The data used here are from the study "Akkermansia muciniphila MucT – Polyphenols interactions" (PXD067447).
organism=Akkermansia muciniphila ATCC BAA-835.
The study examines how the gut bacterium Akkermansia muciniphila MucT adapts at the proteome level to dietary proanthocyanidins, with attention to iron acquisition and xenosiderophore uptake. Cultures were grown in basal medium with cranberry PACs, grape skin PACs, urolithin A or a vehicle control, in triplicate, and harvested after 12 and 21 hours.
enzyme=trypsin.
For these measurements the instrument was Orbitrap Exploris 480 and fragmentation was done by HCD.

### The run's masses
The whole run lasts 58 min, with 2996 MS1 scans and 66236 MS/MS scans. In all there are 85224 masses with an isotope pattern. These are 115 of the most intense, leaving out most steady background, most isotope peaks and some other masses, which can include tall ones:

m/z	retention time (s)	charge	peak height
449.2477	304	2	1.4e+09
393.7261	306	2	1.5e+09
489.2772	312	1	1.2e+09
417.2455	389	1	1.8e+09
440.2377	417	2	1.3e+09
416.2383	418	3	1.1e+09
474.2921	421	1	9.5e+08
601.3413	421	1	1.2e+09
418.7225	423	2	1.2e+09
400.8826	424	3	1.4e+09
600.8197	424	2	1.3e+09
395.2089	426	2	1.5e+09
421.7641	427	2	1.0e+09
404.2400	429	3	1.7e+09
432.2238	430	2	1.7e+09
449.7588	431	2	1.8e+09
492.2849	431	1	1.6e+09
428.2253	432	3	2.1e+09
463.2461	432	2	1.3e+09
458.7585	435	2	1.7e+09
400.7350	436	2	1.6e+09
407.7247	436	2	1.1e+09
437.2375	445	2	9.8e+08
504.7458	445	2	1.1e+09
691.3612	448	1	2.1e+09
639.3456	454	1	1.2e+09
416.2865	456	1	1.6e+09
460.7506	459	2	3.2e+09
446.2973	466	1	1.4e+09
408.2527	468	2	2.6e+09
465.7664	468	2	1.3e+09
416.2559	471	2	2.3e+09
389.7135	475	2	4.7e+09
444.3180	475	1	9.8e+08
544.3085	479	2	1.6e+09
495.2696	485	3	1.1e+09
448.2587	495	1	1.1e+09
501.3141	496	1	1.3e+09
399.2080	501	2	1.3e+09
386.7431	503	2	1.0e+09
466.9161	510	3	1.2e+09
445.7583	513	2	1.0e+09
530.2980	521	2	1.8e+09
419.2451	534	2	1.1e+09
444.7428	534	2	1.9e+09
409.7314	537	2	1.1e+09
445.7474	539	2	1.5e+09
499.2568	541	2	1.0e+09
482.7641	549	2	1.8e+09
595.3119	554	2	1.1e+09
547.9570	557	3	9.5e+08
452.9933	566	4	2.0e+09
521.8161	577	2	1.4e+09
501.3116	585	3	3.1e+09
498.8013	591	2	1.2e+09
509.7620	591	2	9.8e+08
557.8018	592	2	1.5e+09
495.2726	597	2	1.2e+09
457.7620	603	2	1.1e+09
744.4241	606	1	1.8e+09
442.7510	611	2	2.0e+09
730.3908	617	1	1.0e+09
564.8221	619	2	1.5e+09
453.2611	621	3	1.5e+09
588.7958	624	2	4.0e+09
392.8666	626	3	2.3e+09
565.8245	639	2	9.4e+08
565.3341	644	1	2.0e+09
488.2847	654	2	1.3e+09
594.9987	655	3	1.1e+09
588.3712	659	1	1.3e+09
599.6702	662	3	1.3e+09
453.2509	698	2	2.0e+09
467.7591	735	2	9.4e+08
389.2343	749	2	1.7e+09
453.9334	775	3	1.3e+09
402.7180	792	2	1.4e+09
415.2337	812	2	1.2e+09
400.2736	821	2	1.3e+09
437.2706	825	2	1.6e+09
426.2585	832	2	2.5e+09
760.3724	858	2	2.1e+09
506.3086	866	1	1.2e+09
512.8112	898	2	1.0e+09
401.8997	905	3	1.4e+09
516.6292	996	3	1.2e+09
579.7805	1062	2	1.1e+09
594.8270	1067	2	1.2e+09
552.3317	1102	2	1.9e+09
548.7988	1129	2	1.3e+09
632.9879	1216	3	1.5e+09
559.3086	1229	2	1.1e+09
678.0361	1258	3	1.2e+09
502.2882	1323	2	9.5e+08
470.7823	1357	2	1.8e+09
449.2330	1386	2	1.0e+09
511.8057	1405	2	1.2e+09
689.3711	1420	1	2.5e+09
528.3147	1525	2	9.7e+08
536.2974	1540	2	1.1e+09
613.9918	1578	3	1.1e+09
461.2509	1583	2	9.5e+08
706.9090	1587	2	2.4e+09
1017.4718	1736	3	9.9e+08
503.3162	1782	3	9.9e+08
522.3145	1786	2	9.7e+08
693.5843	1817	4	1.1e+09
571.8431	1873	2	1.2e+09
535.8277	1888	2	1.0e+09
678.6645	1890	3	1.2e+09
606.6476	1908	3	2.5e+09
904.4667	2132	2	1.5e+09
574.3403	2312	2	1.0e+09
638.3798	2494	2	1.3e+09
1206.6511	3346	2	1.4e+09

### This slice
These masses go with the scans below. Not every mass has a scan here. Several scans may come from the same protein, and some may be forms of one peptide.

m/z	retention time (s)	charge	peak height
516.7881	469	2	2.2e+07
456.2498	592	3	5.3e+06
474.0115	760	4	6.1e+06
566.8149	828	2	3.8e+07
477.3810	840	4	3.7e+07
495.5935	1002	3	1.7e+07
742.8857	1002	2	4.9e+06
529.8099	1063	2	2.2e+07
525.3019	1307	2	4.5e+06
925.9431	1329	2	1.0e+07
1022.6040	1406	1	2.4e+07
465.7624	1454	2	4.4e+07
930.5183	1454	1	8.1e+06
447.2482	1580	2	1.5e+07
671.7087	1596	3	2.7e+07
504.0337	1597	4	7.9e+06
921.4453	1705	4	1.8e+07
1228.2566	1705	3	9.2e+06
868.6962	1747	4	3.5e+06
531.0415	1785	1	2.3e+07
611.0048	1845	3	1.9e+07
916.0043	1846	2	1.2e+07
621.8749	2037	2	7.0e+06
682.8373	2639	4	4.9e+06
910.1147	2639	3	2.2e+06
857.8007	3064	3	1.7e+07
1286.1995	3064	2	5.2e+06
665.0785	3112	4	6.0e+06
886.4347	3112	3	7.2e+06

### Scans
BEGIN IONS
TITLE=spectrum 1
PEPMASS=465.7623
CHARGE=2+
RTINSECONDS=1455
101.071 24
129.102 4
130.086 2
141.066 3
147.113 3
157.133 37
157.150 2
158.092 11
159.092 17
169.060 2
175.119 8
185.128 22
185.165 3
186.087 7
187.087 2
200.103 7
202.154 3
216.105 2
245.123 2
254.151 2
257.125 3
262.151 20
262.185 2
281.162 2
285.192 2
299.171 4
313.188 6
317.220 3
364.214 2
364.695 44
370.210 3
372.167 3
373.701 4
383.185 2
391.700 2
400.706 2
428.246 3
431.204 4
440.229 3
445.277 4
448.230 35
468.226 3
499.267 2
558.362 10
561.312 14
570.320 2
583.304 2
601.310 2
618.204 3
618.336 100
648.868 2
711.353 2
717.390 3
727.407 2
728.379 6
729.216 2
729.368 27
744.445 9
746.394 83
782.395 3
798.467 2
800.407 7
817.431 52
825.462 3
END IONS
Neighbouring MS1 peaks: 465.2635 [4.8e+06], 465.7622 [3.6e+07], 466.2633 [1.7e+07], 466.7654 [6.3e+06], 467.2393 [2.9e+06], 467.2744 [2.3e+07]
Possible sequences: {"LAQGLWSR": 0.99}
Protein: Enterotoxin (Amuc_0216, B2UMB0)
Peaks accounted for: 101.071 is imm(Q), 157.133 is a2, 158.092 is y1-NH3, 159.092 is imm(W), 175.119 is y1, 185.128 is b2, 186.087 is internal-QG, 200.103 is internal-AQ, 245.123 is y2-NH3, 257.125 is internal-AQG, 262.151 is y2, 281.162 is y4^2, 285.192 is a3, 299.171 is internal-QGL, 313.188 is b3, 364.695 is y6-H2O^2, 370.210 is b4, 373.701 is y6^2, 400.706 is y7-NH3^2, 431.204 is y3-NH3, 448.230 is y3, 561.312 is y4, 601.310 is y5-NH3, 618.336 is y5, 728.379 is y6-H2O, 729.368 is y6-NH3, 746.394 is y6, 800.407 is y7-NH3, 817.431 is y7

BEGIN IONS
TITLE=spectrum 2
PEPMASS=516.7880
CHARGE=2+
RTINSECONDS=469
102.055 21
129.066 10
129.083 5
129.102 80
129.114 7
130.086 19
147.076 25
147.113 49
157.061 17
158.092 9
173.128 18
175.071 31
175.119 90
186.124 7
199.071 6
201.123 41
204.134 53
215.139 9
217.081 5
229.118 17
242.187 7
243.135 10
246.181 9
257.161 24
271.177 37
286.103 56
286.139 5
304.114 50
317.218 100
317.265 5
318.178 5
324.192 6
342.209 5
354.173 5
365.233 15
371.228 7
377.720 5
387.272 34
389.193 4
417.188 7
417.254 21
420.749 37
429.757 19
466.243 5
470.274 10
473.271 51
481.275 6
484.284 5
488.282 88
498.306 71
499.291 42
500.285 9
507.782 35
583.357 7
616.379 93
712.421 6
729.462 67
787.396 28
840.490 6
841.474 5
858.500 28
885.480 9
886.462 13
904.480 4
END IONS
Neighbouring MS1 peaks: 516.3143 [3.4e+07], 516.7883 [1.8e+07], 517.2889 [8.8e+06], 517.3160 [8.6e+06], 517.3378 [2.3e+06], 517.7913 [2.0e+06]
Possible sequences: {"SSELKAGNVK": 0.99}
Protein: Enterotoxin (Amuc_0216, B2UMB0)
Peaks accounted for: 102.055 is imm(E), 129.066 is internal-AG, 129.102 is y1-H2O, 130.086 is y1-NH3, 147.076 is a2, 147.113 is y1, 157.061 is b2-H2O, 175.071 is b2, 199.071 is internal-SE-H2O, 215.139 is internal-EL-CO, 217.081 is internal-SE, 242.187 is internal-LK, 243.135 is internal-EL, 246.181 is y2, 257.161 is internal-KAG, 286.103 is b3-H2O, 304.114 is b3, 365.233 is y7^2, 371.228 is internal-ELK, 420.749 is y8-H2O^2, 429.757 is y8^2, 473.271 is y9^2, 488.282 is y5, 507.782 is parent-H2O^2, 616.379 is y6, 729.462 is y7, 787.396 is b8, 840.490 is y8-H2O, 841.474 is y8-NH3, 858.500 is y8, 886.462 is b9

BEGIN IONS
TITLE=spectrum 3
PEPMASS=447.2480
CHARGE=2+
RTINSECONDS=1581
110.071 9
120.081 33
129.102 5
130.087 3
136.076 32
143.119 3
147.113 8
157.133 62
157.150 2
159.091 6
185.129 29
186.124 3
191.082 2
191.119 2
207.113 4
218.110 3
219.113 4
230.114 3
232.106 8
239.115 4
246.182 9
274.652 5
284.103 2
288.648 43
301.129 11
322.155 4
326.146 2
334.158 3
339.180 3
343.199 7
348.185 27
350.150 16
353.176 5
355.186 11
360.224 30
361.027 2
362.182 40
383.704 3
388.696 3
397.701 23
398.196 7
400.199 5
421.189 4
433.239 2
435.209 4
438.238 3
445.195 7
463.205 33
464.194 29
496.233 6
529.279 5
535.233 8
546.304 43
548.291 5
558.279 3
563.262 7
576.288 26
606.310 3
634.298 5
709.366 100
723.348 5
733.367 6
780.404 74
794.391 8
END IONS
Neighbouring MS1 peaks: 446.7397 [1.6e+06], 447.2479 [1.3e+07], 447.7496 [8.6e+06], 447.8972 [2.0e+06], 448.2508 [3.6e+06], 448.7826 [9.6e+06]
Possible sequences: {"LAYWNVK": 0.99}
Protein: Enterotoxin (Amuc_0216, B2UMB0)
Peaks accounted for: 129.102 is y1-H2O, 130.087 is y1-NH3, 136.076 is imm(Y), 147.113 is y1, 157.133 is a2, 159.091 is imm(W), 185.129 is b2, 246.182 is y2, 301.129 is internal-WN, 322.155 is internal-YW-CO, 343.199 is y3-NH3, 350.150 is internal-YW, 355.186 is y5^2, 360.224 is y3, 400.199 is internal-WNV, 421.189 is internal-AYW, 438.238 is parent-H2O^2, 464.194 is internal-YWN, 529.279 is y4-NH3, 535.233 is internal-AYWN, 546.304 is y4, 563.262 is internal-YWNV, 709.366 is y5, 780.404 is y6

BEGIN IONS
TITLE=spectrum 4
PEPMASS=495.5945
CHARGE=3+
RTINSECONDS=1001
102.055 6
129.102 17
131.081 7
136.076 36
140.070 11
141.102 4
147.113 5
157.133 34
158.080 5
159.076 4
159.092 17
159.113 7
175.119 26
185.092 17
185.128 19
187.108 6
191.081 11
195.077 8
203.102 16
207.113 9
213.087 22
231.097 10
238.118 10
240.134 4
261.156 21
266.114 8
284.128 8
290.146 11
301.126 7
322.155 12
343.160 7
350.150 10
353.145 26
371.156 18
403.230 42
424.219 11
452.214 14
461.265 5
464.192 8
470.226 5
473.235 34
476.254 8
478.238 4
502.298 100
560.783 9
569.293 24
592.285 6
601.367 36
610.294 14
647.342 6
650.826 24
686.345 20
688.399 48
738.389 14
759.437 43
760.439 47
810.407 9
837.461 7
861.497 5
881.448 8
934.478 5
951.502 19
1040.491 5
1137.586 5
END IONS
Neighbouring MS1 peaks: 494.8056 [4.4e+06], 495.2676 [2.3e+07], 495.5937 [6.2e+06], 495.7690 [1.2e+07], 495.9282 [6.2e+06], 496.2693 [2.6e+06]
Against scan 3, this peptide measures about 591.28 Da heavier. Shared peaks include scan 3's b2 and y1. Shifted by that mass, divided by the ion's charge: scan 3's y2 to 837.461 (y7 here), y3 to 951.502 (y8 here), y4 to 1137.586 (y9 here), y5^2 to 650.826 (y10^2 here).
Possible sequences: {"LAYWNVKHPDNK": 0.99}
Protein: Enterotoxin (Amuc_0216, B2UMB0)
Peaks accounted for: 129.102 is y1-H2O, 131.081 is y2^2, 136.076 is imm(Y), 147.113 is y1, 157.133 is a2, 159.092 is imm(W), 185.128 is b2, 261.156 is y2, 464.192 is internal-YWN, 473.235 is y4, 476.254 is y8^2, 478.238 is internal-KHPD, 560.783 is y9-NH3^2, 569.293 is y9^2, 592.285 is y5-H2O, 610.294 is y5, 650.826 is y10^2, 686.345 is y11^2, 738.389 is y6, 837.461 is y7, 934.478 is y8-NH3, 951.502 is y8, 1137.586 is y9
Probably co-isolated: ETASVVLDR (2+), giving 175.119 is y1, 231.097 is b2, 290.146 is y2, 403.230 is y3, 502.298 is y4, 601.367 is y5, 688.399 is y6, 759.437 is y7

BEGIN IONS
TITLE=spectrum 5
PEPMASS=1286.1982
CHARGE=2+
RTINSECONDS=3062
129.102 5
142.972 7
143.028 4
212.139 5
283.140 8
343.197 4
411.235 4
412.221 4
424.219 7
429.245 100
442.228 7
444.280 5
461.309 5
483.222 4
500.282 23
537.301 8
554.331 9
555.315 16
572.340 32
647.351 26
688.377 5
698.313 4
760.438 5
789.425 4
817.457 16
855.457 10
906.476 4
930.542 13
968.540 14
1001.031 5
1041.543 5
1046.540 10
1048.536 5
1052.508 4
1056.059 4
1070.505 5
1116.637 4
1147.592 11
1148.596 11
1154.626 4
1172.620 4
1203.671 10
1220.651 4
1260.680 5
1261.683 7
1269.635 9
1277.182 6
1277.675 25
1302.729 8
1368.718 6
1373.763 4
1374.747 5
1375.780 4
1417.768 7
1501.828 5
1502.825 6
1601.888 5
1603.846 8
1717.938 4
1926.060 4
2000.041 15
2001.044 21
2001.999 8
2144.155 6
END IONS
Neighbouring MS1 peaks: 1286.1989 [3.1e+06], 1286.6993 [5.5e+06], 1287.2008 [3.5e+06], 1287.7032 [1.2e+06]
Possible sequences: {"KTTLQPGEIWDVSSVLGIFAPGQK": 0.99}
Protein: Enterotoxin (Amuc_0216, B2UMB0)
Peaks accounted for: 129.102 is y1-H2O, 212.139 is b2-H2O, 283.140 is internal-QPG, 343.197 is internal-TLQ, 411.235 is y4-H2O, 412.221 is y4-NH3, 429.245 is y4, 444.280 is b4, 500.282 is y5, 554.331 is b5-H2O, 555.315 is b5-NH3, 572.340 is b5, 647.351 is y6, 698.313 is internal-PGEIWD, 760.438 is y7, 817.457 is y8, 855.457 is b8, 906.476 is b17^2, 930.542 is y9, 968.540 is b9, 1116.637 is y11, 1154.626 is b10, 1203.671 is y12, 1269.635 is b11, 1277.182 is parent-H2O^2, 1277.675 is parent-NH3^2, 1302.729 is y13, 1368.718 is b12, 1417.768 is y14, 1603.846 is y15, 2000.041 is y19, 2001.044 is y19 M+1

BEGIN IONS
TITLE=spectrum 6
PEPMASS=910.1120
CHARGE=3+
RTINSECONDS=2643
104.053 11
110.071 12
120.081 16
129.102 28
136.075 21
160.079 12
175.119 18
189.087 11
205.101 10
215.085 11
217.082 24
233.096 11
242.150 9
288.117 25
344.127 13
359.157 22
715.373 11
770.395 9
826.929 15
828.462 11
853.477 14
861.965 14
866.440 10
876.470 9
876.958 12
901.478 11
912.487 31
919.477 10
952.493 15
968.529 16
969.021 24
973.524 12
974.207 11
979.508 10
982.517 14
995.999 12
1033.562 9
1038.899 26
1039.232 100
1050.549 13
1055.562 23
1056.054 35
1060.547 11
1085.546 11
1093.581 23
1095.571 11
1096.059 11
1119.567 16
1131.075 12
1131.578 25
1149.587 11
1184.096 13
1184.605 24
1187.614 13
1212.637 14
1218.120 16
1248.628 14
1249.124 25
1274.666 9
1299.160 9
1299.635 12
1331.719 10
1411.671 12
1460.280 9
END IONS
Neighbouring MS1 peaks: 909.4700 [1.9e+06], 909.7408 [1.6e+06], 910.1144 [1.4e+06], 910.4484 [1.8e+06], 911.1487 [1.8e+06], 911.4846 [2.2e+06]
Possible sequences: {"MTEEQC(+71.04)LAVLKDWQEQFFQKR": 0.90}
Protein: Enterotoxin (Amuc_0216, B2UMB0)
Peaks accounted for: 104.053 is imm(M), 120.081 is imm(F), 175.119 is y1, 205.101 is a2, 215.085 is b2-H2O, 233.096 is b2, 344.127 is b3-H2O, 770.395 is y11^2, 826.929 is y12^2, 853.477 is y6, 866.440 is y20^3, 876.470 is y13^2, 968.529 is y15^2, 982.517 is y7, 1055.562 is y16^2, 1056.054 is y16^2 M+1, 1119.567 is y17^2, 1184.096 is y18^2, 1184.605 is y18^2 M+1, 1248.628 is y19^2, 1249.124 is y19^2 M+1, 1299.160 is y20^2, 1299.635 is b11-H2O, 1411.671 is y10

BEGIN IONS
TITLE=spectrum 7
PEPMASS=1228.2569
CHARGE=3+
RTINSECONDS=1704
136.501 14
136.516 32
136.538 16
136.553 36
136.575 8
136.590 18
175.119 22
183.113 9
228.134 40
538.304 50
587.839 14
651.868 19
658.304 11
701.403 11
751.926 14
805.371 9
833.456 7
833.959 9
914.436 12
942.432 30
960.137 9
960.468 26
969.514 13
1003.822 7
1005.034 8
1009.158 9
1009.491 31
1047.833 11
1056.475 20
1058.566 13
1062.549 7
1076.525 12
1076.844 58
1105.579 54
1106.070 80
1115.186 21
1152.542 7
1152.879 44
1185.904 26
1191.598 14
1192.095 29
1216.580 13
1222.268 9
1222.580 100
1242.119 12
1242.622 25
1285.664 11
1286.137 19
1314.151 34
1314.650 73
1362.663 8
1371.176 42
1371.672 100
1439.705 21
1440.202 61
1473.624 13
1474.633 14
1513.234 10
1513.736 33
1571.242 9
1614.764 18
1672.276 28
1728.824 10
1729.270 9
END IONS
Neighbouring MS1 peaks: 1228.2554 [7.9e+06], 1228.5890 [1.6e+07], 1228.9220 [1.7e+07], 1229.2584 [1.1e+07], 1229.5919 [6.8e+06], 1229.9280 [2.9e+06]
Possible sequences: {"GAVLDSDFHNGSTGDSNAGNTYTVQVPSRGNYILR": 0.99}
Protein: Enterotoxin (Amuc_0216, B2UMB0)
Peaks accounted for: 175.119 is y1, 228.134 is b3, 538.304 is y9^2, 587.839 is y10^2, 651.868 is y11^2, 658.304 is b7, 701.403 is y12^2, 751.926 is y13^2, 805.371 is b8, 833.456 is y14^2, 833.959 is y14^2 M+1, 914.436 is a9, 942.432 is b9, 969.514 is y17^2, 1005.034 is y18^2, 1056.475 is b10, 1058.566 is y9-NH3, 1105.579 is y20^2, 1152.542 is y32^3, 1191.598 is y22^2, 1192.095 is y22^2 M+1, 1222.580 is parent-NH3^3, 1242.119 is y23^2, 1242.622 is y23^2 M+1, 1314.151 is y25^2, 1314.650 is y25^2 M+1, 1362.663 is y26-NH3^2, 1371.176 is y26^2, 1371.672 is y26^2 M+1, 1439.705 is y27^2, 1440.202 is y27^2 M+1, 1473.624 is b15, 1474.633 is b15 M+1, 1513.234 is y28^2, 1513.736 is y28^2 M+1

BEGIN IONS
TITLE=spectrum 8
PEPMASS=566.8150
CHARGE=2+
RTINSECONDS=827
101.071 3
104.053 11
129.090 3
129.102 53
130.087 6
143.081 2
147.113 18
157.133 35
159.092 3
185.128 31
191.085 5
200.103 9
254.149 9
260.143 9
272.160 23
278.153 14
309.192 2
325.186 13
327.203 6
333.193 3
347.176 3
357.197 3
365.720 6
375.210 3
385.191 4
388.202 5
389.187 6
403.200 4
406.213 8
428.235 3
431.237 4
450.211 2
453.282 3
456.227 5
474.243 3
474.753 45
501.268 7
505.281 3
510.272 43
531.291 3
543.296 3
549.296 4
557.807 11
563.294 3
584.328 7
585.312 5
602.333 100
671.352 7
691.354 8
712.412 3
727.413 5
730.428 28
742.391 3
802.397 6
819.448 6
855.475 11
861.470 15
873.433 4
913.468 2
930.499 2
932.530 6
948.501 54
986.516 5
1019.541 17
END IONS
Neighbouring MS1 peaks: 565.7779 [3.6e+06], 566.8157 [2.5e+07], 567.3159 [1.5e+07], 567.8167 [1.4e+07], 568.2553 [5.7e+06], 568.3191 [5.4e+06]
Possible sequences: {"LASMKPVQMK": 0.99}
Protein: Enterotoxin (Amuc_0216, B2UMB0)
Peaks accounted for: 101.071 is imm(Q), 104.053 is imm(M), 129.102 is y1-H2O, 130.087 is y1-NH3, 147.113 is y1, 157.133 is a2, 185.128 is b2, 254.149 is b3-H2O, 260.143 is y2-H2O, 272.160 is b3, 278.153 is y2, 325.186 is internal-PVQ, 347.176 is internal-SMK, 357.197 is internal-MKP, 365.720 is y6^2, 385.191 is b4-H2O, 388.202 is y3-H2O, 389.187 is y3-NH3, 403.200 is b4, 406.213 is y3, 431.237 is y7^2, 453.282 is internal-KPVQ, 456.227 is internal-PVQM, 474.753 is y8^2, 501.268 is y9-H2O^2, 505.281 is y4, 510.272 is y9^2, 531.291 is b5, 557.807 is parent-H2O^2, 585.312 is y5-NH3, 602.333 is y5, 727.413 is b7, 730.428 is y6, 855.475 is b8, 861.470 is y7, 948.501 is y8, 986.516 is b9, 1019.541 is y9

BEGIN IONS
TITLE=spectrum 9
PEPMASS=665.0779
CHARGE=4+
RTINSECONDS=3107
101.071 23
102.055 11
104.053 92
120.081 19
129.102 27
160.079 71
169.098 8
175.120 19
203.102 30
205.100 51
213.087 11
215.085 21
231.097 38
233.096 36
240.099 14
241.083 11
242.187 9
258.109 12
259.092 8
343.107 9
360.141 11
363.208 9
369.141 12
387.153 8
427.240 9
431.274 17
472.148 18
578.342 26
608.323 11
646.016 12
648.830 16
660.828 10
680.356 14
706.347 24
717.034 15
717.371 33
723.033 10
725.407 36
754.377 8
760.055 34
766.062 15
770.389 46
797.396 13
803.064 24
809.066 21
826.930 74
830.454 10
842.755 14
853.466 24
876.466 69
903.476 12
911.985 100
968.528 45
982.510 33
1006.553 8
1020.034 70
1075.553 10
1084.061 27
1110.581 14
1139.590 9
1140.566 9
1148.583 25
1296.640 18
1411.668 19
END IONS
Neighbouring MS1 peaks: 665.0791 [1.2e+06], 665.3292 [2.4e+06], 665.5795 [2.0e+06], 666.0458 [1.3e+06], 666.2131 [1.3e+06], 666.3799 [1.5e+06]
Compared with scan 6, this peptide measures about 71.03 Da lighter. Recurring here: that scan's y1, y6, y7, y10, y11^2, y12^2, y13^2 and y15^2. Moved by the same mass, divided by the ion's charge: that scan's y16^2 to 1020.034, y17^2 to 1084.061, y18^2 to 1148.583, y20^3 to 842.755.
Possible sequences: {"MTEEQCLAVLKDWQEQFFQKR": 0.99}
Protein: Enterotoxin (Amuc_0216, B2UMB0)
Peaks accounted for: 101.071 is imm(Q), 102.055 is imm(E), 104.053 is imm(M), 120.081 is imm(F), 175.120 is y1, 203.102 is internal-TE-CO, 205.100 is a2, 213.087 is internal-TE-H2O, 215.085 is b2-H2O, 231.097 is internal-TE, 233.096 is b2, 240.099 is internal-EQ-H2O, 241.083 is internal-EE-H2O, 242.187 is internal-LK, 258.109 is internal-EQ, 259.092 is internal-EE, 360.141 is internal-TEE, 363.208 is y5^2, 369.141 is internal-EEQ-H2O, 387.153 is internal-EEQ, 427.240 is y6^2, 431.274 is y3, 578.342 is y4, 608.323 is y14^3, 646.016 is y15^3, 648.830 is y9^2, 660.828 is parent-NH3^4, 680.356 is y16^3, 706.347 is y10^2, 723.033 is y17^3, 725.407 is y5, 766.062 is y18^3, 770.389 is y11^2, 809.066 is y19^3, 826.930 is y12^2, 842.755 is y20^3, 853.466 is y6, 876.466 is y13^2, 903.476 is y14-NH3^2, 911.985 is y14^2, 968.528 is y15^2, 982.510 is y7, 1020.034 is y16^2, 1075.553 is y17-NH3^2, 1084.061 is y17^2, 1110.581 is y8, 1139.590 is y18-H2O^2, 1148.583 is y18^2, 1296.640 is y9, 1411.668 is y10

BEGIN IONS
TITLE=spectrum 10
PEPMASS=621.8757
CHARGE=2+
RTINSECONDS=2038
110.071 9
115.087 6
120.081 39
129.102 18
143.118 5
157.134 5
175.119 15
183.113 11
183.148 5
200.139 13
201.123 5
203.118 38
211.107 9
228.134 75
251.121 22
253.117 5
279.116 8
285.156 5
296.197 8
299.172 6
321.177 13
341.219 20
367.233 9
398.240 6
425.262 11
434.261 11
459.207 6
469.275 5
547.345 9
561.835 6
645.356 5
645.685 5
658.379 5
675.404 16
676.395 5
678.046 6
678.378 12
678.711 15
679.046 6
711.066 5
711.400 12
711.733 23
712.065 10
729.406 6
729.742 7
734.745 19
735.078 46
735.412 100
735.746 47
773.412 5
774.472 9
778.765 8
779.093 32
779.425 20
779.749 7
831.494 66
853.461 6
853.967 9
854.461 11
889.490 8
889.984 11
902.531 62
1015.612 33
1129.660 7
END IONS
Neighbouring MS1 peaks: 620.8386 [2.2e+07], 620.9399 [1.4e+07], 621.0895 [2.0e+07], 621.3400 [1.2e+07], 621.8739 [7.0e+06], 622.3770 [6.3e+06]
Possible sequences: {"LNLAGVQLLSSK": 0.99}
Protein: Enterotoxin (Amuc_0216, B2UMB0)
Peaks accounted for: 129.102 is y1-H2O, 200.139 is a2, 211.107 is b2-NH3, 228.134 is b2, 285.156 is internal-GVQ, 299.172 is internal-NLA, 321.177 is y3, 341.219 is b3, 398.240 is internal-GVQL, 434.261 is y4, 469.275 is b5, 547.345 is y5, 658.379 is y6-NH3, 675.404 is y6, 774.472 is y7, 831.494 is y8, 902.531 is y9, 1015.612 is y10, 1129.660 is y11

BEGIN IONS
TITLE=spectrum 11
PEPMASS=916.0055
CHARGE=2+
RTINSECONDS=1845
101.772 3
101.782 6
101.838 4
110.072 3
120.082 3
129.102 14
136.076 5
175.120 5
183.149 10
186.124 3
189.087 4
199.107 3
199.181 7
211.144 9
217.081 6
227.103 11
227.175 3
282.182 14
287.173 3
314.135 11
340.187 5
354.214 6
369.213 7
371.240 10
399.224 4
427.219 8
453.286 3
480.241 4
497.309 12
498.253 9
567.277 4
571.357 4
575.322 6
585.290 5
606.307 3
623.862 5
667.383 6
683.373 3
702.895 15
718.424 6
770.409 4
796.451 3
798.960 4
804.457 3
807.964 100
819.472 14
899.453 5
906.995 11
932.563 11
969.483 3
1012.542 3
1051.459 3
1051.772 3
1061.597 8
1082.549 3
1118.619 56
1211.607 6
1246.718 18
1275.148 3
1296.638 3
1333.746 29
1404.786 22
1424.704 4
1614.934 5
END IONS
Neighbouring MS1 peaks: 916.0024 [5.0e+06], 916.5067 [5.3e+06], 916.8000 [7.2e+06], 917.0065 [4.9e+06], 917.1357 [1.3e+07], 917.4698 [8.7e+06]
Possible sequences: {"SEPIASKGEITFSLPVR": 0.99}
Protein: Enterotoxin (Amuc_0216, B2UMB0)
Peaks accounted for: 120.082 is imm(F), 175.120 is y1, 183.149 is internal-PI-CO, 186.124 is internal-KG, 189.087 is a2, 199.107 is internal-EP-CO, 211.144 is internal-PI, 217.081 is b2, 227.103 is internal-EP, 282.182 is internal-PIA, 287.173 is internal-ASK, 314.135 is b3, 340.187 is internal-EPI, 354.214 is y3-NH3, 369.213 is internal-PIAS, 371.240 is y3, 399.224 is a4, 427.219 is b4, 480.241 is b5-H2O, 497.309 is internal-PIASK, 498.253 is b5, 567.277 is b6-H2O, 571.357 is y5, 585.290 is b6, 623.862 is y11^2, 667.383 is y12^2, 702.895 is y13^2, 718.424 is y6, 770.409 is b8, 798.960 is y15-H2O^2, 807.964 is y15^2, 819.472 is y7, 899.453 is b9, 906.995 is parent-H2O^2, 932.563 is y8, 1012.542 is b10, 1061.597 is y9, 1118.619 is y10, 1246.718 is y11, 1333.746 is y12, 1404.786 is y13, 1614.934 is y15

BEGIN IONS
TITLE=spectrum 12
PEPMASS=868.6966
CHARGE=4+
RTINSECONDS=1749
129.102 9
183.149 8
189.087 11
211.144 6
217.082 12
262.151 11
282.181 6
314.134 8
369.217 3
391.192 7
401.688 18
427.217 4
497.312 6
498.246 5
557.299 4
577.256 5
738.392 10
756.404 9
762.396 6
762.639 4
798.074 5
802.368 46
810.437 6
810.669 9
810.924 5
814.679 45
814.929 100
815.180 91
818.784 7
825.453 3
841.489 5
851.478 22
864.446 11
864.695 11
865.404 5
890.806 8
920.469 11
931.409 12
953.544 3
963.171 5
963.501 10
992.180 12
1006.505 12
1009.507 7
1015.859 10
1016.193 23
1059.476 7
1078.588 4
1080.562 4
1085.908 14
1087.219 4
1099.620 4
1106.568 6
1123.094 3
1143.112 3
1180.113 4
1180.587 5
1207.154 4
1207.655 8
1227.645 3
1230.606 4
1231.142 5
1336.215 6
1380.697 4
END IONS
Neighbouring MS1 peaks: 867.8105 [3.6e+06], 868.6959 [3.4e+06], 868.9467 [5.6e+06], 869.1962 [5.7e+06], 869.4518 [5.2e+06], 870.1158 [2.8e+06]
Against scan 11, the neutral mass is about 1640.76 Da heavier. Recurring here: that scan's b2, b3, b4 and b5.
Possible sequences: {"SEPIASKGEITFSLPVRTLEEKQEPQADESR": 0.99}
Protein: Enterotoxin (Amuc_0216, B2UMB0)
Peaks accounted for: 189.087 is a2, 217.082 is b2, 262.151 is y2, 282.181 is internal-PIA, 314.134 is b3, 391.192 is y3, 401.688 is y7^2, 427.217 is b4, 497.312 is internal-PIASK, 498.246 is b5, 557.299 is b11^2, 577.256 is y5, 762.396 is b21^3, 802.368 is y7, 814.679 is y29^4, 814.929 is y29^4 M+1, 815.180 is y29^4 M+2, 864.446 is parent-NH3^4, 864.695 is parent-NH3^4 M+1, 890.806 is b24^3, 920.469 is y24^3, 931.409 is y8, 963.171 is y25^3, 963.501 is y25^3 M+1, 992.180 is y26^3, 1006.505 is y17^2, 1015.859 is y27^3, 1016.193 is y27^3 M+1, 1059.476 is y9, 1078.588 is b20^2, 1085.908 is y29^3, 1106.568 is y19^2, 1143.112 is b21^2, 1180.113 is y20^2, 1207.154 is b22^2, 1207.655 is b22^2 M+1, 1230.606 is y21^2

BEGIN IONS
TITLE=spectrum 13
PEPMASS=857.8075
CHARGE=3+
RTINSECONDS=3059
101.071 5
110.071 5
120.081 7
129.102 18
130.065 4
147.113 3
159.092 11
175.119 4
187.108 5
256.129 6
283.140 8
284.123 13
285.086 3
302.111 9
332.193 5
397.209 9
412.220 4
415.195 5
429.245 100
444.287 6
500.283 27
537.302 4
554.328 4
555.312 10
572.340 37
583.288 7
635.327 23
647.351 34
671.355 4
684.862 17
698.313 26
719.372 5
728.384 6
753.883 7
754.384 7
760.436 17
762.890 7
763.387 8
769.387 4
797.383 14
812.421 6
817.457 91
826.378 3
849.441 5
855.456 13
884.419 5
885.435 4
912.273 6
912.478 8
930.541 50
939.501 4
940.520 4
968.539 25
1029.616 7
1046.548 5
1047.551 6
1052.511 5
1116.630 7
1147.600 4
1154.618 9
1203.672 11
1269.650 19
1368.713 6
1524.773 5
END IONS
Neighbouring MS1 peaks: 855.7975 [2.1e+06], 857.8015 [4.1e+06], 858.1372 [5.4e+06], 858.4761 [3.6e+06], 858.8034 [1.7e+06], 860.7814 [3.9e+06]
The same neutral mass as scan 5, at another charge and at about the same time. Recurring here: scan 5's b12, y4, y5, y6, y7, y8, y9 and y12.
Possible sequences: {"KTTLQPGEIWDVSSVLGIFAPGQK": 0.90}
Protein: Enterotoxin (Amuc_0216, B2UMB0)
Peaks accounted for: 101.071 is imm(Q), 120.081 is imm(F), 129.102 is y1-H2O, 147.113 is y1, 159.092 is imm(W), 187.108 is internal-VS, 283.140 is internal-QPG, 284.123 is internal-PGE, 302.111 is internal-WD, 332.193 is y3, 397.209 is internal-PGEI, 412.220 is y4-NH3, 415.195 is internal-IWD, 429.245 is y4, 500.283 is y5, 554.328 is b5-H2O, 555.312 is b5-NH3, 572.340 is b5, 583.288 is internal-PGEIW, 635.327 is b11^2, 647.351 is y6, 684.862 is b12^2, 698.313 is internal-PGEIWD, 719.372 is b13-H2O^2, 728.384 is b13^2, 760.436 is y7, 762.890 is b14-H2O^2, 763.387 is b14-NH3^2, 812.421 is b15-H2O^2, 817.457 is y8, 855.456 is b8, 930.541 is y9, 968.539 is b9, 1029.616 is y10, 1154.618 is b10, 1203.672 is y12, 1269.650 is b11, 1368.713 is b12, 1524.773 is b14-H2O

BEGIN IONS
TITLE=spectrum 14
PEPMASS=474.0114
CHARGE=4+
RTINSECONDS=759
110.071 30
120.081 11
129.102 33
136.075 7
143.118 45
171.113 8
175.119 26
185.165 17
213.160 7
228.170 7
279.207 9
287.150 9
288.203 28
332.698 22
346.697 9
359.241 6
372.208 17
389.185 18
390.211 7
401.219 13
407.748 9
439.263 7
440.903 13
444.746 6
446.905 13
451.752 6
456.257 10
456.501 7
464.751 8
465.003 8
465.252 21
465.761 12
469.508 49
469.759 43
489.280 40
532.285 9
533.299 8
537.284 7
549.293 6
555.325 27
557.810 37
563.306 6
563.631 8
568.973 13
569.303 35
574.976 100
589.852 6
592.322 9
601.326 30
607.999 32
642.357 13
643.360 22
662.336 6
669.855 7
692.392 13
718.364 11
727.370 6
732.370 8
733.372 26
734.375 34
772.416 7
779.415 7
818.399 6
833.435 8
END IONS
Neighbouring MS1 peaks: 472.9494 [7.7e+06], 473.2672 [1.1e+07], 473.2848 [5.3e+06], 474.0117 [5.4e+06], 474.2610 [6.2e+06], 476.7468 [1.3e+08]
Possible sequences: {"AVLRDHSHYLRQELR": 0.99}
Protein: Enterotoxin (Amuc_0216, B2UMB0)
Peaks accounted for: 110.071 is imm(H), 136.075 is imm(Y), 143.118 is a2, 171.113 is b2, 175.119 is y1, 185.165 is internal-VL-CO, 213.160 is internal-VL, 288.203 is y2, 346.697 is b6^2, 372.208 is y8^3, 390.211 is b7^2, 401.219 is y9^3, 407.748 is y6^2, 446.905 is y10^3, 469.508 is parent-H2O^4, 469.759 is parent-NH3^4, 489.280 is y7^2, 537.284 is y12^3, 549.293 is y8-NH3^2, 555.325 is b5, 557.810 is y8^2, 574.976 is y13^3, 592.322 is y9-H2O^2, 601.326 is y9^2, 607.999 is y14^3, 669.855 is y10^2, 718.364 is y11-H2O^2, 727.370 is y11^2, 779.415 is b7

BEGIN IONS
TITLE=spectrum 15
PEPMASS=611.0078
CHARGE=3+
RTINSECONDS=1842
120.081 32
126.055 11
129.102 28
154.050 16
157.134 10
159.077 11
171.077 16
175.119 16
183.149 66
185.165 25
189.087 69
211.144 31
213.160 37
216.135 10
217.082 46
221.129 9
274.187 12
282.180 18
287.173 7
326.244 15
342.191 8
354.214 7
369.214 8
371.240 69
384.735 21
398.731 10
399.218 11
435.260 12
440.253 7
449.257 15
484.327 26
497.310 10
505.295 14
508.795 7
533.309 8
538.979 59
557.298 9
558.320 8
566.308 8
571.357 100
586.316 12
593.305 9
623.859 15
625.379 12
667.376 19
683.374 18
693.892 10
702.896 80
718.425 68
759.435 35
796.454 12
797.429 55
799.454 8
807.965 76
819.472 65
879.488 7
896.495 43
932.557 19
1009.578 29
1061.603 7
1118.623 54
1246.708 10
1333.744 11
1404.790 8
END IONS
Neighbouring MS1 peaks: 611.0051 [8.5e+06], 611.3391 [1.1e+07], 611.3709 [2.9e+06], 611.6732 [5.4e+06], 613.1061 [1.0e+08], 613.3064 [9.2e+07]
The same neutral mass as scan 11, in a different charge state and at about the same time. The peaks in common include that scan's y10, y11, y11^2, y12, y12^2, y13, y13^2 and y15^2.
Possible sequences: {"SEPIASKGEITFSLPVR": 0.90}
Protein: Enterotoxin (Amuc_0216, B2UMB0)
Peaks accounted for: 120.081 is imm(F), 159.077 is internal-AS, 175.119 is y1, 183.149 is internal-PI-CO, 189.087 is a2, 211.144 is internal-PI, 216.135 is internal-SK, 217.082 is b2, 274.187 is y2, 282.180 is internal-PIA, 287.173 is internal-ASK, 354.214 is y3-NH3, 369.214 is internal-PIAS, 371.240 is y3, 484.327 is y4, 497.310 is internal-PIASK, 538.979 is y15^3, 557.298 is b11^2, 571.357 is y5, 623.859 is y11^2, 667.376 is y12^2, 693.892 is y13-H2O^2, 702.896 is y13^2, 718.425 is y6, 759.435 is y14^2, 799.454 is y15-NH3^2, 807.965 is y15^2, 819.472 is y7, 932.557 is y8, 1061.603 is y9, 1118.623 is y10, 1246.708 is y11, 1333.744 is y12, 1404.790 is y13
Probably co-isolated: VLIVGDILHSR (2+), giving 213.160 is b2, 326.244 is b3, 625.379 is y5, 797.429 is y7, 896.495 is y8, 1009.578 is y9

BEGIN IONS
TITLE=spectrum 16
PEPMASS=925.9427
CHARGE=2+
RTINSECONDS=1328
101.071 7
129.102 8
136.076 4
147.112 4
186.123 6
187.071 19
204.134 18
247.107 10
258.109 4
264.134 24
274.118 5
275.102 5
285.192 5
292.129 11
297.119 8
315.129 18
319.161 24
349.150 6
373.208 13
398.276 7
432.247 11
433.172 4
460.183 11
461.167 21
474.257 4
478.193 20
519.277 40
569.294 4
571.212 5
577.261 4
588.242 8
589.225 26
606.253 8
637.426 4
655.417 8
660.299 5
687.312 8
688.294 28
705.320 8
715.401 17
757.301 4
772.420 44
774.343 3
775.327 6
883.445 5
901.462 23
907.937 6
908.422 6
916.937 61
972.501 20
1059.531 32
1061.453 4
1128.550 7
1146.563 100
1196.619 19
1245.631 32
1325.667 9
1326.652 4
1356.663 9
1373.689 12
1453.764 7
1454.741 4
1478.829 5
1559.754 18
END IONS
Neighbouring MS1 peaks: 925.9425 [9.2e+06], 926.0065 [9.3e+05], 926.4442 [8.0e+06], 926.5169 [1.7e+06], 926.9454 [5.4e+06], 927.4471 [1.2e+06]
Possible sequences: {"QYGEQVSSAEGPVSIDGK": 0.99}
Protein: Enterotoxin (Amuc_0216, B2UMB0)
Peaks accounted for: 101.071 is a1, 129.102 is y1-H2O, 136.076 is imm(Y), 147.112 is y1, 186.123 is y2-H2O, 187.071 is internal-GE, 204.134 is y2, 258.109 is internal-EQ, 264.134 is a2, 274.118 is b2-H2O, 275.102 is b2-NH3, 292.129 is b2, 297.119 is internal-GEQ-H2O, 315.129 is internal-GEQ, 319.161 is y3, 349.150 is b3, 432.247 is y4, 460.183 is b4-H2O, 461.167 is b4-NH3, 478.193 is b4, 519.277 is y5, 569.294 is internal-PVSIDG, 588.242 is b5-H2O, 589.225 is b5-NH3, 606.253 is b5, 687.312 is b6-H2O, 688.294 is b6-NH3, 705.320 is b6, 715.401 is y7, 772.420 is y8, 774.343 is b7-H2O, 775.327 is b7-NH3, 883.445 is y9-H2O, 901.462 is y9, 916.937 is parent-H2O^2, 972.501 is y10, 1059.531 is y11, 1061.453 is b10-H2O, 1128.550 is y12-H2O, 1146.563 is y12, 1245.631 is y13, 1356.663 is y14-NH3, 1373.689 is y14, 1559.754 is y16

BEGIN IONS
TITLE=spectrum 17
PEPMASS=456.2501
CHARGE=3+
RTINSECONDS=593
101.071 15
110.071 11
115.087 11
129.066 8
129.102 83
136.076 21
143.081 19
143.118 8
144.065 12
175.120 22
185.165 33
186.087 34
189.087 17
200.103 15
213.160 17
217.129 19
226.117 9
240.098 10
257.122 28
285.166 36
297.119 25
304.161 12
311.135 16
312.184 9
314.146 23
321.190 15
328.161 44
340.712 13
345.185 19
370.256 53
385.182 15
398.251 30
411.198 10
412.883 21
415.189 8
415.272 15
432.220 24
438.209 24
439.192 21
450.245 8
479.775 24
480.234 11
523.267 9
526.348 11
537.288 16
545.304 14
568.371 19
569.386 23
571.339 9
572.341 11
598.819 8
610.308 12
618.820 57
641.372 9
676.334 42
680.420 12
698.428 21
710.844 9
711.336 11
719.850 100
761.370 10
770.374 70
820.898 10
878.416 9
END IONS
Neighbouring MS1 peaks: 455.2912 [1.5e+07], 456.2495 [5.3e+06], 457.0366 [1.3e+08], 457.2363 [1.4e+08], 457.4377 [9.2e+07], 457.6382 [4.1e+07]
Possible sequences: {"AVLRDHSHYLR": 0.60, "none of these": 0.40}
Protein: Enterotoxin (Amuc_0216, B2UMB0), if the peptide is right
Peaks accounted for: 110.071 is imm(H), 136.076 is imm(Y), 143.118 is a2, 175.120 is y1, 450.245 is parent-H2O^3, 598.819 is y9^2

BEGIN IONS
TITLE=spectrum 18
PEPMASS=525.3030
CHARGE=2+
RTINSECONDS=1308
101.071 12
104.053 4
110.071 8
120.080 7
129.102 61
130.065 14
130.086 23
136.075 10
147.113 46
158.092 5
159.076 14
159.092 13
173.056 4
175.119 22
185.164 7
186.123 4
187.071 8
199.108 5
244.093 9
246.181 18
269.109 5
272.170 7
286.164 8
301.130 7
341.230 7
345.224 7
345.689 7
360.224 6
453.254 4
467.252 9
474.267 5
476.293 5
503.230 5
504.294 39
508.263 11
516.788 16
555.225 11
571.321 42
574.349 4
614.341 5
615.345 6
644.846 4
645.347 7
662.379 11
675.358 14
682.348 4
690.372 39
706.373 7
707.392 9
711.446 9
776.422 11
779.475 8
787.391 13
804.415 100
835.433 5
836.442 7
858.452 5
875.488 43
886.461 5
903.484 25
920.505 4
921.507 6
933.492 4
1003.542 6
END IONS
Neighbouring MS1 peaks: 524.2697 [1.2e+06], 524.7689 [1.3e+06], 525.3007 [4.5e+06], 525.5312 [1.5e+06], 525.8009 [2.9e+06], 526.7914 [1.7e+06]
Compared with scan 3, this peptide measures about 156.11 Da heavier. Recurring here: scan 3's y1, y2 and y3. Shifted by that mass: scan 3's b2 to 341.230 (b3 here).
Possible sequences: {"RLAYWNVK": 0.90}
Protein: Enterotoxin (Amuc_0216, B2UMB0)
Peaks accounted for: 129.102 is y1-H2O, 130.086 is y1-NH3, 136.075 is imm(Y), 147.113 is y1, 159.092 is imm(W), 246.181 is y2, 301.130 is internal-WN, 341.230 is b3, 345.689 is b5^2, 360.224 is y3, 504.294 is b4, 516.788 is parent-NH3^2, 662.379 is a5, 690.372 is b5, 776.422 is a6, 787.391 is b6-NH3, 804.415 is b6, 875.488 is a7, 886.461 is b7-NH3, 903.484 is b7
Probably co-isolated: DAGVKIMGTQPEGIR (3+), giving 175.119 is y1, 187.071 is b2, 244.093 is b3, 345.224 is y3, 474.267 is y4, 571.321 is y5

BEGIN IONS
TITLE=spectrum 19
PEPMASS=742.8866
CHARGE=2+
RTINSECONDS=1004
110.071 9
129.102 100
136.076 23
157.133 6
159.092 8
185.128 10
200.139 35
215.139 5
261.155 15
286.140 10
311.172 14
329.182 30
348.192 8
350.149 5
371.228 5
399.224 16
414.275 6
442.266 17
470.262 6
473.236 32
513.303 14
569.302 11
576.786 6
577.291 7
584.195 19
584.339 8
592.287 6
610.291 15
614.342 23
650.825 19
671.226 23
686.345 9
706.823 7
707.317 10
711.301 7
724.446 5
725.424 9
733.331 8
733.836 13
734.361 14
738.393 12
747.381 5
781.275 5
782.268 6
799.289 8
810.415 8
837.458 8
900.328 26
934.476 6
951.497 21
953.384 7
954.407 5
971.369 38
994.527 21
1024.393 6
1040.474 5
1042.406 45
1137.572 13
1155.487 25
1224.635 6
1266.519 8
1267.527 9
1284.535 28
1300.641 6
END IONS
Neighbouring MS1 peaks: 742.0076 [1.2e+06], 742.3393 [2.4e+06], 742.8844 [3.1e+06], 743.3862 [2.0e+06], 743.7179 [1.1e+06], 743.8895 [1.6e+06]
Same neutral mass as scan 4, in a different charge state and at about the same time. The peaks in common include that scan's y4, y5, y6, y7, y8, y9, y10^2 and y11^2.
Possible sequences: {"LAYWNVKHPDNK": 0.99}
Protein: Enterotoxin (Amuc_0216, B2UMB0)
Peaks accounted for: 110.071 is imm(H), 129.102 is y1-H2O, 136.076 is imm(Y), 157.133 is a2, 159.092 is imm(W), 185.128 is b2, 261.155 is y2, 348.192 is b3, 473.236 is y4, 592.287 is y5-H2O, 610.291 is y5, 650.825 is y10^2, 686.345 is y11^2, 738.393 is y6, 747.381 is b6, 837.458 is y7, 934.476 is y8-NH3, 951.497 is y8, 994.527 is b8-H2O, 1137.572 is y9, 1300.641 is y10

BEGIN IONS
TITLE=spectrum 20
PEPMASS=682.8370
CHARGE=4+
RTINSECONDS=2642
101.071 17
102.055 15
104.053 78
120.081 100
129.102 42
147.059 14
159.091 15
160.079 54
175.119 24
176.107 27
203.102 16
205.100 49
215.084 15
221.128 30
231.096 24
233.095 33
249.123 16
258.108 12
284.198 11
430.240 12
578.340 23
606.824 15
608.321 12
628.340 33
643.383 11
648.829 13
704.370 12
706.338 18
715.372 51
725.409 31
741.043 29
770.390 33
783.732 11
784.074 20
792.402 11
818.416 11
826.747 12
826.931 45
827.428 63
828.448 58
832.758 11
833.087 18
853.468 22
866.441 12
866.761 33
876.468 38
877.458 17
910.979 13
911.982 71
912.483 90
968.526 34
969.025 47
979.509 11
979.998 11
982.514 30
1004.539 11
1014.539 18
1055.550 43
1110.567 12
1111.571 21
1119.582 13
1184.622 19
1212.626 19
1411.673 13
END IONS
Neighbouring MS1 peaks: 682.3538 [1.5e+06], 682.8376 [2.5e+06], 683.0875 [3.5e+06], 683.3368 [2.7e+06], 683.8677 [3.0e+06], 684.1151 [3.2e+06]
Same neutral mass as scan 6, in a different charge state and at about the same time. Recurring here: that scan's y10, y11^2, y12^2, y13^2, y15^2, y16^2, y17^2 and y20^3.
Possible sequences: {"MTEEQC(+71.04)LAVLKDWQEQFFQKR": 0.90}
Protein: Enterotoxin (Amuc_0216, B2UMB0)
Peaks accounted for: 101.071 is imm(Q), 102.055 is imm(E), 104.053 is imm(M), 120.081 is imm(F), 159.091 is imm(W), 175.119 is y1, 203.102 is internal-TE-CO, 205.100 is a2, 215.084 is b2-H2O, 231.096 is internal-TE, 233.095 is b2, 258.108 is internal-EQ, 284.198 is internal-LAV, 578.340 is y4, 608.321 is y14^3, 648.829 is y9^2, 706.338 is y10^2, 725.409 is y5, 770.390 is y11^2, 818.416 is y12-NH3^2, 826.931 is y12^2, 827.428 is y12^2 M+1, 832.758 is y19^3, 833.087 is y19^3 M+1, 853.468 is y6, 866.441 is y20^3, 876.468 is y13^2, 911.982 is y14^2, 912.483 is y14^2 M+1, 968.526 is y15^2, 969.025 is y15^2 M+1, 982.514 is y7, 1055.550 is y16^2, 1110.567 is y8, 1119.582 is y17^2, 1411.673 is y10

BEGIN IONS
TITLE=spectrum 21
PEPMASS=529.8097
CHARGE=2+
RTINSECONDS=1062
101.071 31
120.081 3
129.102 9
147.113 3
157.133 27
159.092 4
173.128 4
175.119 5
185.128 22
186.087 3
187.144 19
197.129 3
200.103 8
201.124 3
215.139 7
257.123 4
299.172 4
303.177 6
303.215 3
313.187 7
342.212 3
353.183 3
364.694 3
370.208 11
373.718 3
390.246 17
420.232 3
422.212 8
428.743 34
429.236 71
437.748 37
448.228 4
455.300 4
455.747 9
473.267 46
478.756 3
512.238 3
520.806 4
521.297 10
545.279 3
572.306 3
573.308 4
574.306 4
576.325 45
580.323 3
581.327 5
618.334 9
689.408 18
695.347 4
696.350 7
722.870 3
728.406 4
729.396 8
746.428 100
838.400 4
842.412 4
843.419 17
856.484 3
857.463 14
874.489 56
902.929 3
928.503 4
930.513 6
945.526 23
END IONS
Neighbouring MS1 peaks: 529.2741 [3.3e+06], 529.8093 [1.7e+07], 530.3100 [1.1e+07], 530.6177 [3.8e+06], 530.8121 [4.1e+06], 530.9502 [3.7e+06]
Relative to scan 1, the neutral mass is about 128.09 Da heavier. Shared peaks include scan 1's b2, b3 and b4. Shifted by that mass: that scan's y1 to 303.215 (y2 here), y2 to 390.246 (y3 here), y3 to 576.325 (y4 here), y4 to 689.408 (y5 here), y5 to 746.428 (y6 here).
Possible sequences: {"LAQGLWSRK": 0.99}
Protein: Enterotoxin (Amuc_0216, B2UMB0)
Peaks accounted for: 101.071 is imm(Q), 129.102 is y1-H2O, 147.113 is y1, 157.133 is a2, 159.092 is imm(W), 185.128 is b2, 186.087 is internal-QG, 200.103 is internal-AQ, 257.123 is internal-AQG, 299.172 is internal-QGL, 303.215 is y2, 313.187 is b3, 342.212 is a4, 353.183 is b4-NH3, 370.208 is b4, 373.718 is y6^2, 390.246 is y3, 428.743 is y7-H2O^2, 429.236 is y7-NH3^2, 437.748 is y7^2, 473.267 is y8^2, 520.806 is parent-H2O^2, 521.297 is parent-NH3^2, 576.325 is y4, 689.408 is y5, 746.428 is y6, 856.484 is y7-H2O, 857.463 is y7-NH3, 874.489 is y7, 928.503 is y8-NH3, 945.526 is y8

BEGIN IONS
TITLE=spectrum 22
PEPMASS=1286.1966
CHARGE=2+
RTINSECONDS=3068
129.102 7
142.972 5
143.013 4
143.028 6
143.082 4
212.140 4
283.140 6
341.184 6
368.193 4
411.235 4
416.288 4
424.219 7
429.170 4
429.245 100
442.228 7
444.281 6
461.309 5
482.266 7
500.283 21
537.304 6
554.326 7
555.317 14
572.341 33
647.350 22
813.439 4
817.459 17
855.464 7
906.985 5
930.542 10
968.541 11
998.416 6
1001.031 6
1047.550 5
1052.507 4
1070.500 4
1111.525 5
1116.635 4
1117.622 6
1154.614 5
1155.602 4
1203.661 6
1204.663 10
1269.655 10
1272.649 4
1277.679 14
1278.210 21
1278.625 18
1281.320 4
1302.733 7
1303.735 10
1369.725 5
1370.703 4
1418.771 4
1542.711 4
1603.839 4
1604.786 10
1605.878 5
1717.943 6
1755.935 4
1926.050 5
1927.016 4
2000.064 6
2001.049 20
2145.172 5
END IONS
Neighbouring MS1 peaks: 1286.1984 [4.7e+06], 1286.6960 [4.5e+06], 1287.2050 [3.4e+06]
The same precursor as scan 5 and at about the same time. The peaks in common include that scan's y6, y8, y9, y11, y12, y13, y15 and y19.
Possible sequences: {"KTTLQPGEIWDVSSVLGIFAPGQK": 0.99}
Protein: Enterotoxin (Amuc_0216, B2UMB0)
Peaks accounted for: 129.102 is y1-H2O, 212.140 is b2-H2O, 283.140 is internal-QPG, 411.235 is y4-H2O, 416.288 is a4, 429.245 is y4, 444.281 is b4, 500.283 is y5, 554.326 is b5-H2O, 555.317 is b5-NH3, 572.341 is b5, 647.350 is y6, 817.459 is y8, 855.464 is b8, 930.542 is y9, 968.541 is b9, 1116.635 is y11, 1154.614 is b10, 1203.661 is y12, 1269.655 is b11, 1277.679 is parent-NH3^2, 1302.733 is y13, 1303.735 is y13 M+1, 1603.839 is y15, 2000.064 is y19

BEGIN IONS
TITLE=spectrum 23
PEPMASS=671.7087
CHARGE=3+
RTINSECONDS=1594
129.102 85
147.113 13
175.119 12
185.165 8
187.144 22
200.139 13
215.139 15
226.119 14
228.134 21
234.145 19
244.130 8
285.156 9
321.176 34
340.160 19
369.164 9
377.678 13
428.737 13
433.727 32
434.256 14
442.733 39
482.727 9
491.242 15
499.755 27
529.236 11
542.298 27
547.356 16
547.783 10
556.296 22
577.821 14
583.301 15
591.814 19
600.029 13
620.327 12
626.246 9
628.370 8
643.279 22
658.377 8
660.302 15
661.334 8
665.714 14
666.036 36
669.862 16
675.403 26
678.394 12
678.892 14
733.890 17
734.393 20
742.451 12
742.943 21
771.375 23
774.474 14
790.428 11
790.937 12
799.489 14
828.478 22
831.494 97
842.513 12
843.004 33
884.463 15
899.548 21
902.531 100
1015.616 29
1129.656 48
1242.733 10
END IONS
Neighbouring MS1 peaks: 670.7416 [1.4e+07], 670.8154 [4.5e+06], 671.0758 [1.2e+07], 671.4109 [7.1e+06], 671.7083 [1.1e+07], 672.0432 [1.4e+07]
Compared with scan 10, the neutral mass is about 770.37 Da heavier. Shared peaks include that scan's y3, y4, y6, y7, y8, y9, y10 and y11.
Possible sequences: {"GGDKGNNKLNLAGVQLLSSK": 0.99}
Protein: Enterotoxin (Amuc_0216, B2UMB0)
Peaks accounted for: 129.102 is y1-H2O, 147.113 is y1, 200.139 is internal-LN-CO, 228.134 is internal-LN, 234.145 is y2, 244.130 is internal-DK, 285.156 is internal-GVQ, 321.176 is y3, 340.160 is b4-H2O, 377.678 is b8-NH3^2, 433.727 is b9-H2O^2, 434.256 is y4, 442.733 is b9^2, 491.242 is b10-NH3^2, 499.755 is b10^2, 529.236 is b6, 547.783 is b11-NH3^2, 556.296 is b11^2, 583.301 is b12-NH3^2, 591.814 is b12^2, 620.327 is b13^2, 643.279 is b7, 658.377 is y6-NH3, 666.036 is parent-NH3^3, 669.862 is b14^2, 675.403 is y6, 733.890 is b15^2, 734.393 is b15^2 M+1, 742.943 is y14^2, 771.375 is b8, 774.474 is y7, 790.428 is b16^2, 790.937 is b16^2 M+1, 828.478 is y16^2, 831.494 is y8, 884.463 is b9, 902.531 is y9, 1015.616 is y10, 1129.656 is y11, 1242.733 is y12

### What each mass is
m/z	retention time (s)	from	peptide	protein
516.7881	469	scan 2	SSELKAGNVK	Enterotoxin (B2UMB0)
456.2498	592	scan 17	AVLRDHSHYLR (uncertain)	Enterotoxin (B2UMB0), if the peptide is right
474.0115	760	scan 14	AVLRDHSHYLRQELR	Enterotoxin (B2UMB0)
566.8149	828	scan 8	LASMKPVQMK	Enterotoxin (B2UMB0)
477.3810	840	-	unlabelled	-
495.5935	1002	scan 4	LAYWNVKHPDNK	Enterotoxin (B2UMB0)
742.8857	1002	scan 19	LAYWNVKHPDNK	Enterotoxin (B2UMB0)
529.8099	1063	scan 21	LAQGLWSRK	Enterotoxin (B2UMB0)
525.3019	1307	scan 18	RLAYWNVK	Enterotoxin (B2UMB0)
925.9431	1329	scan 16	QYGEQVSSAEGPVSIDGK	Enterotoxin (B2UMB0)
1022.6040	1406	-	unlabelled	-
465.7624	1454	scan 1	LAQGLWSR	Enterotoxin (B2UMB0)
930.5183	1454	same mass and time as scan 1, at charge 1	LAQGLWSR	Enterotoxin (B2UMB0)
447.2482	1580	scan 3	LAYWNVK	Enterotoxin (B2UMB0)
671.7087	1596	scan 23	GGDKGNNKLNLAGVQLLSSK	Enterotoxin (B2UMB0)
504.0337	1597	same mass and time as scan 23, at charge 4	GGDKGNNKLNLAGVQLLSSK	Enterotoxin (B2UMB0)
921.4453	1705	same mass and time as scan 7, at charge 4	GAVLDSDFHNGSTGDSNAGNTYTVQVPSRGNYILR	Enterotoxin (B2UMB0)
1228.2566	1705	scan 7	GAVLDSDFHNGSTGDSNAGNTYTVQVPSRGNYILR	Enterotoxin (B2UMB0)
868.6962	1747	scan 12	SEPIASKGEITFSLPVRTLEEKQEPQADESR	Enterotoxin (B2UMB0)
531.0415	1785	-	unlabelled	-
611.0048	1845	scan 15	SEPIASKGEITFSLPVR	Enterotoxin (B2UMB0)
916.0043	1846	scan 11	SEPIASKGEITFSLPVR	Enterotoxin (B2UMB0)
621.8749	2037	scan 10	LNLAGVQLLSSK	Enterotoxin (B2UMB0)
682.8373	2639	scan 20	MTEEQC(+71.04)LAVLKDWQEQFFQKR	Enterotoxin (B2UMB0)
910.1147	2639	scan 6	MTEEQC(+71.04)LAVLKDWQEQFFQKR	Enterotoxin (B2UMB0)
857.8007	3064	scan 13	KTTLQPGEIWDVSSVLGIFAPGQK	Enterotoxin (B2UMB0)
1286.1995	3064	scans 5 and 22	KTTLQPGEIWDVSSVLGIFAPGQK	Enterotoxin (B2UMB0)
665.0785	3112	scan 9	MTEEQCLAVLKDWQEQFFQKR	Enterotoxin (B2UMB0)
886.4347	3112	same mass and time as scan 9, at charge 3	MTEEQCLAVLKDWQEQFFQKR	Enterotoxin (B2UMB0)

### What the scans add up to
- Scans 1, 2, 3, 4, 5, 6, 7, 8, 9, 10, 11, 12, 13, 14, 15, 16, 18, 19, 20, 21, 22 and 23: 16 peptides of Enterotoxin (Amuc_0216, B2UMB0). These scans cover residues 93-102, 141-165, 248-265, 276-330, 337-399, 441-461 and 522-534 of its 845 residues. Scan 17 may belong here too.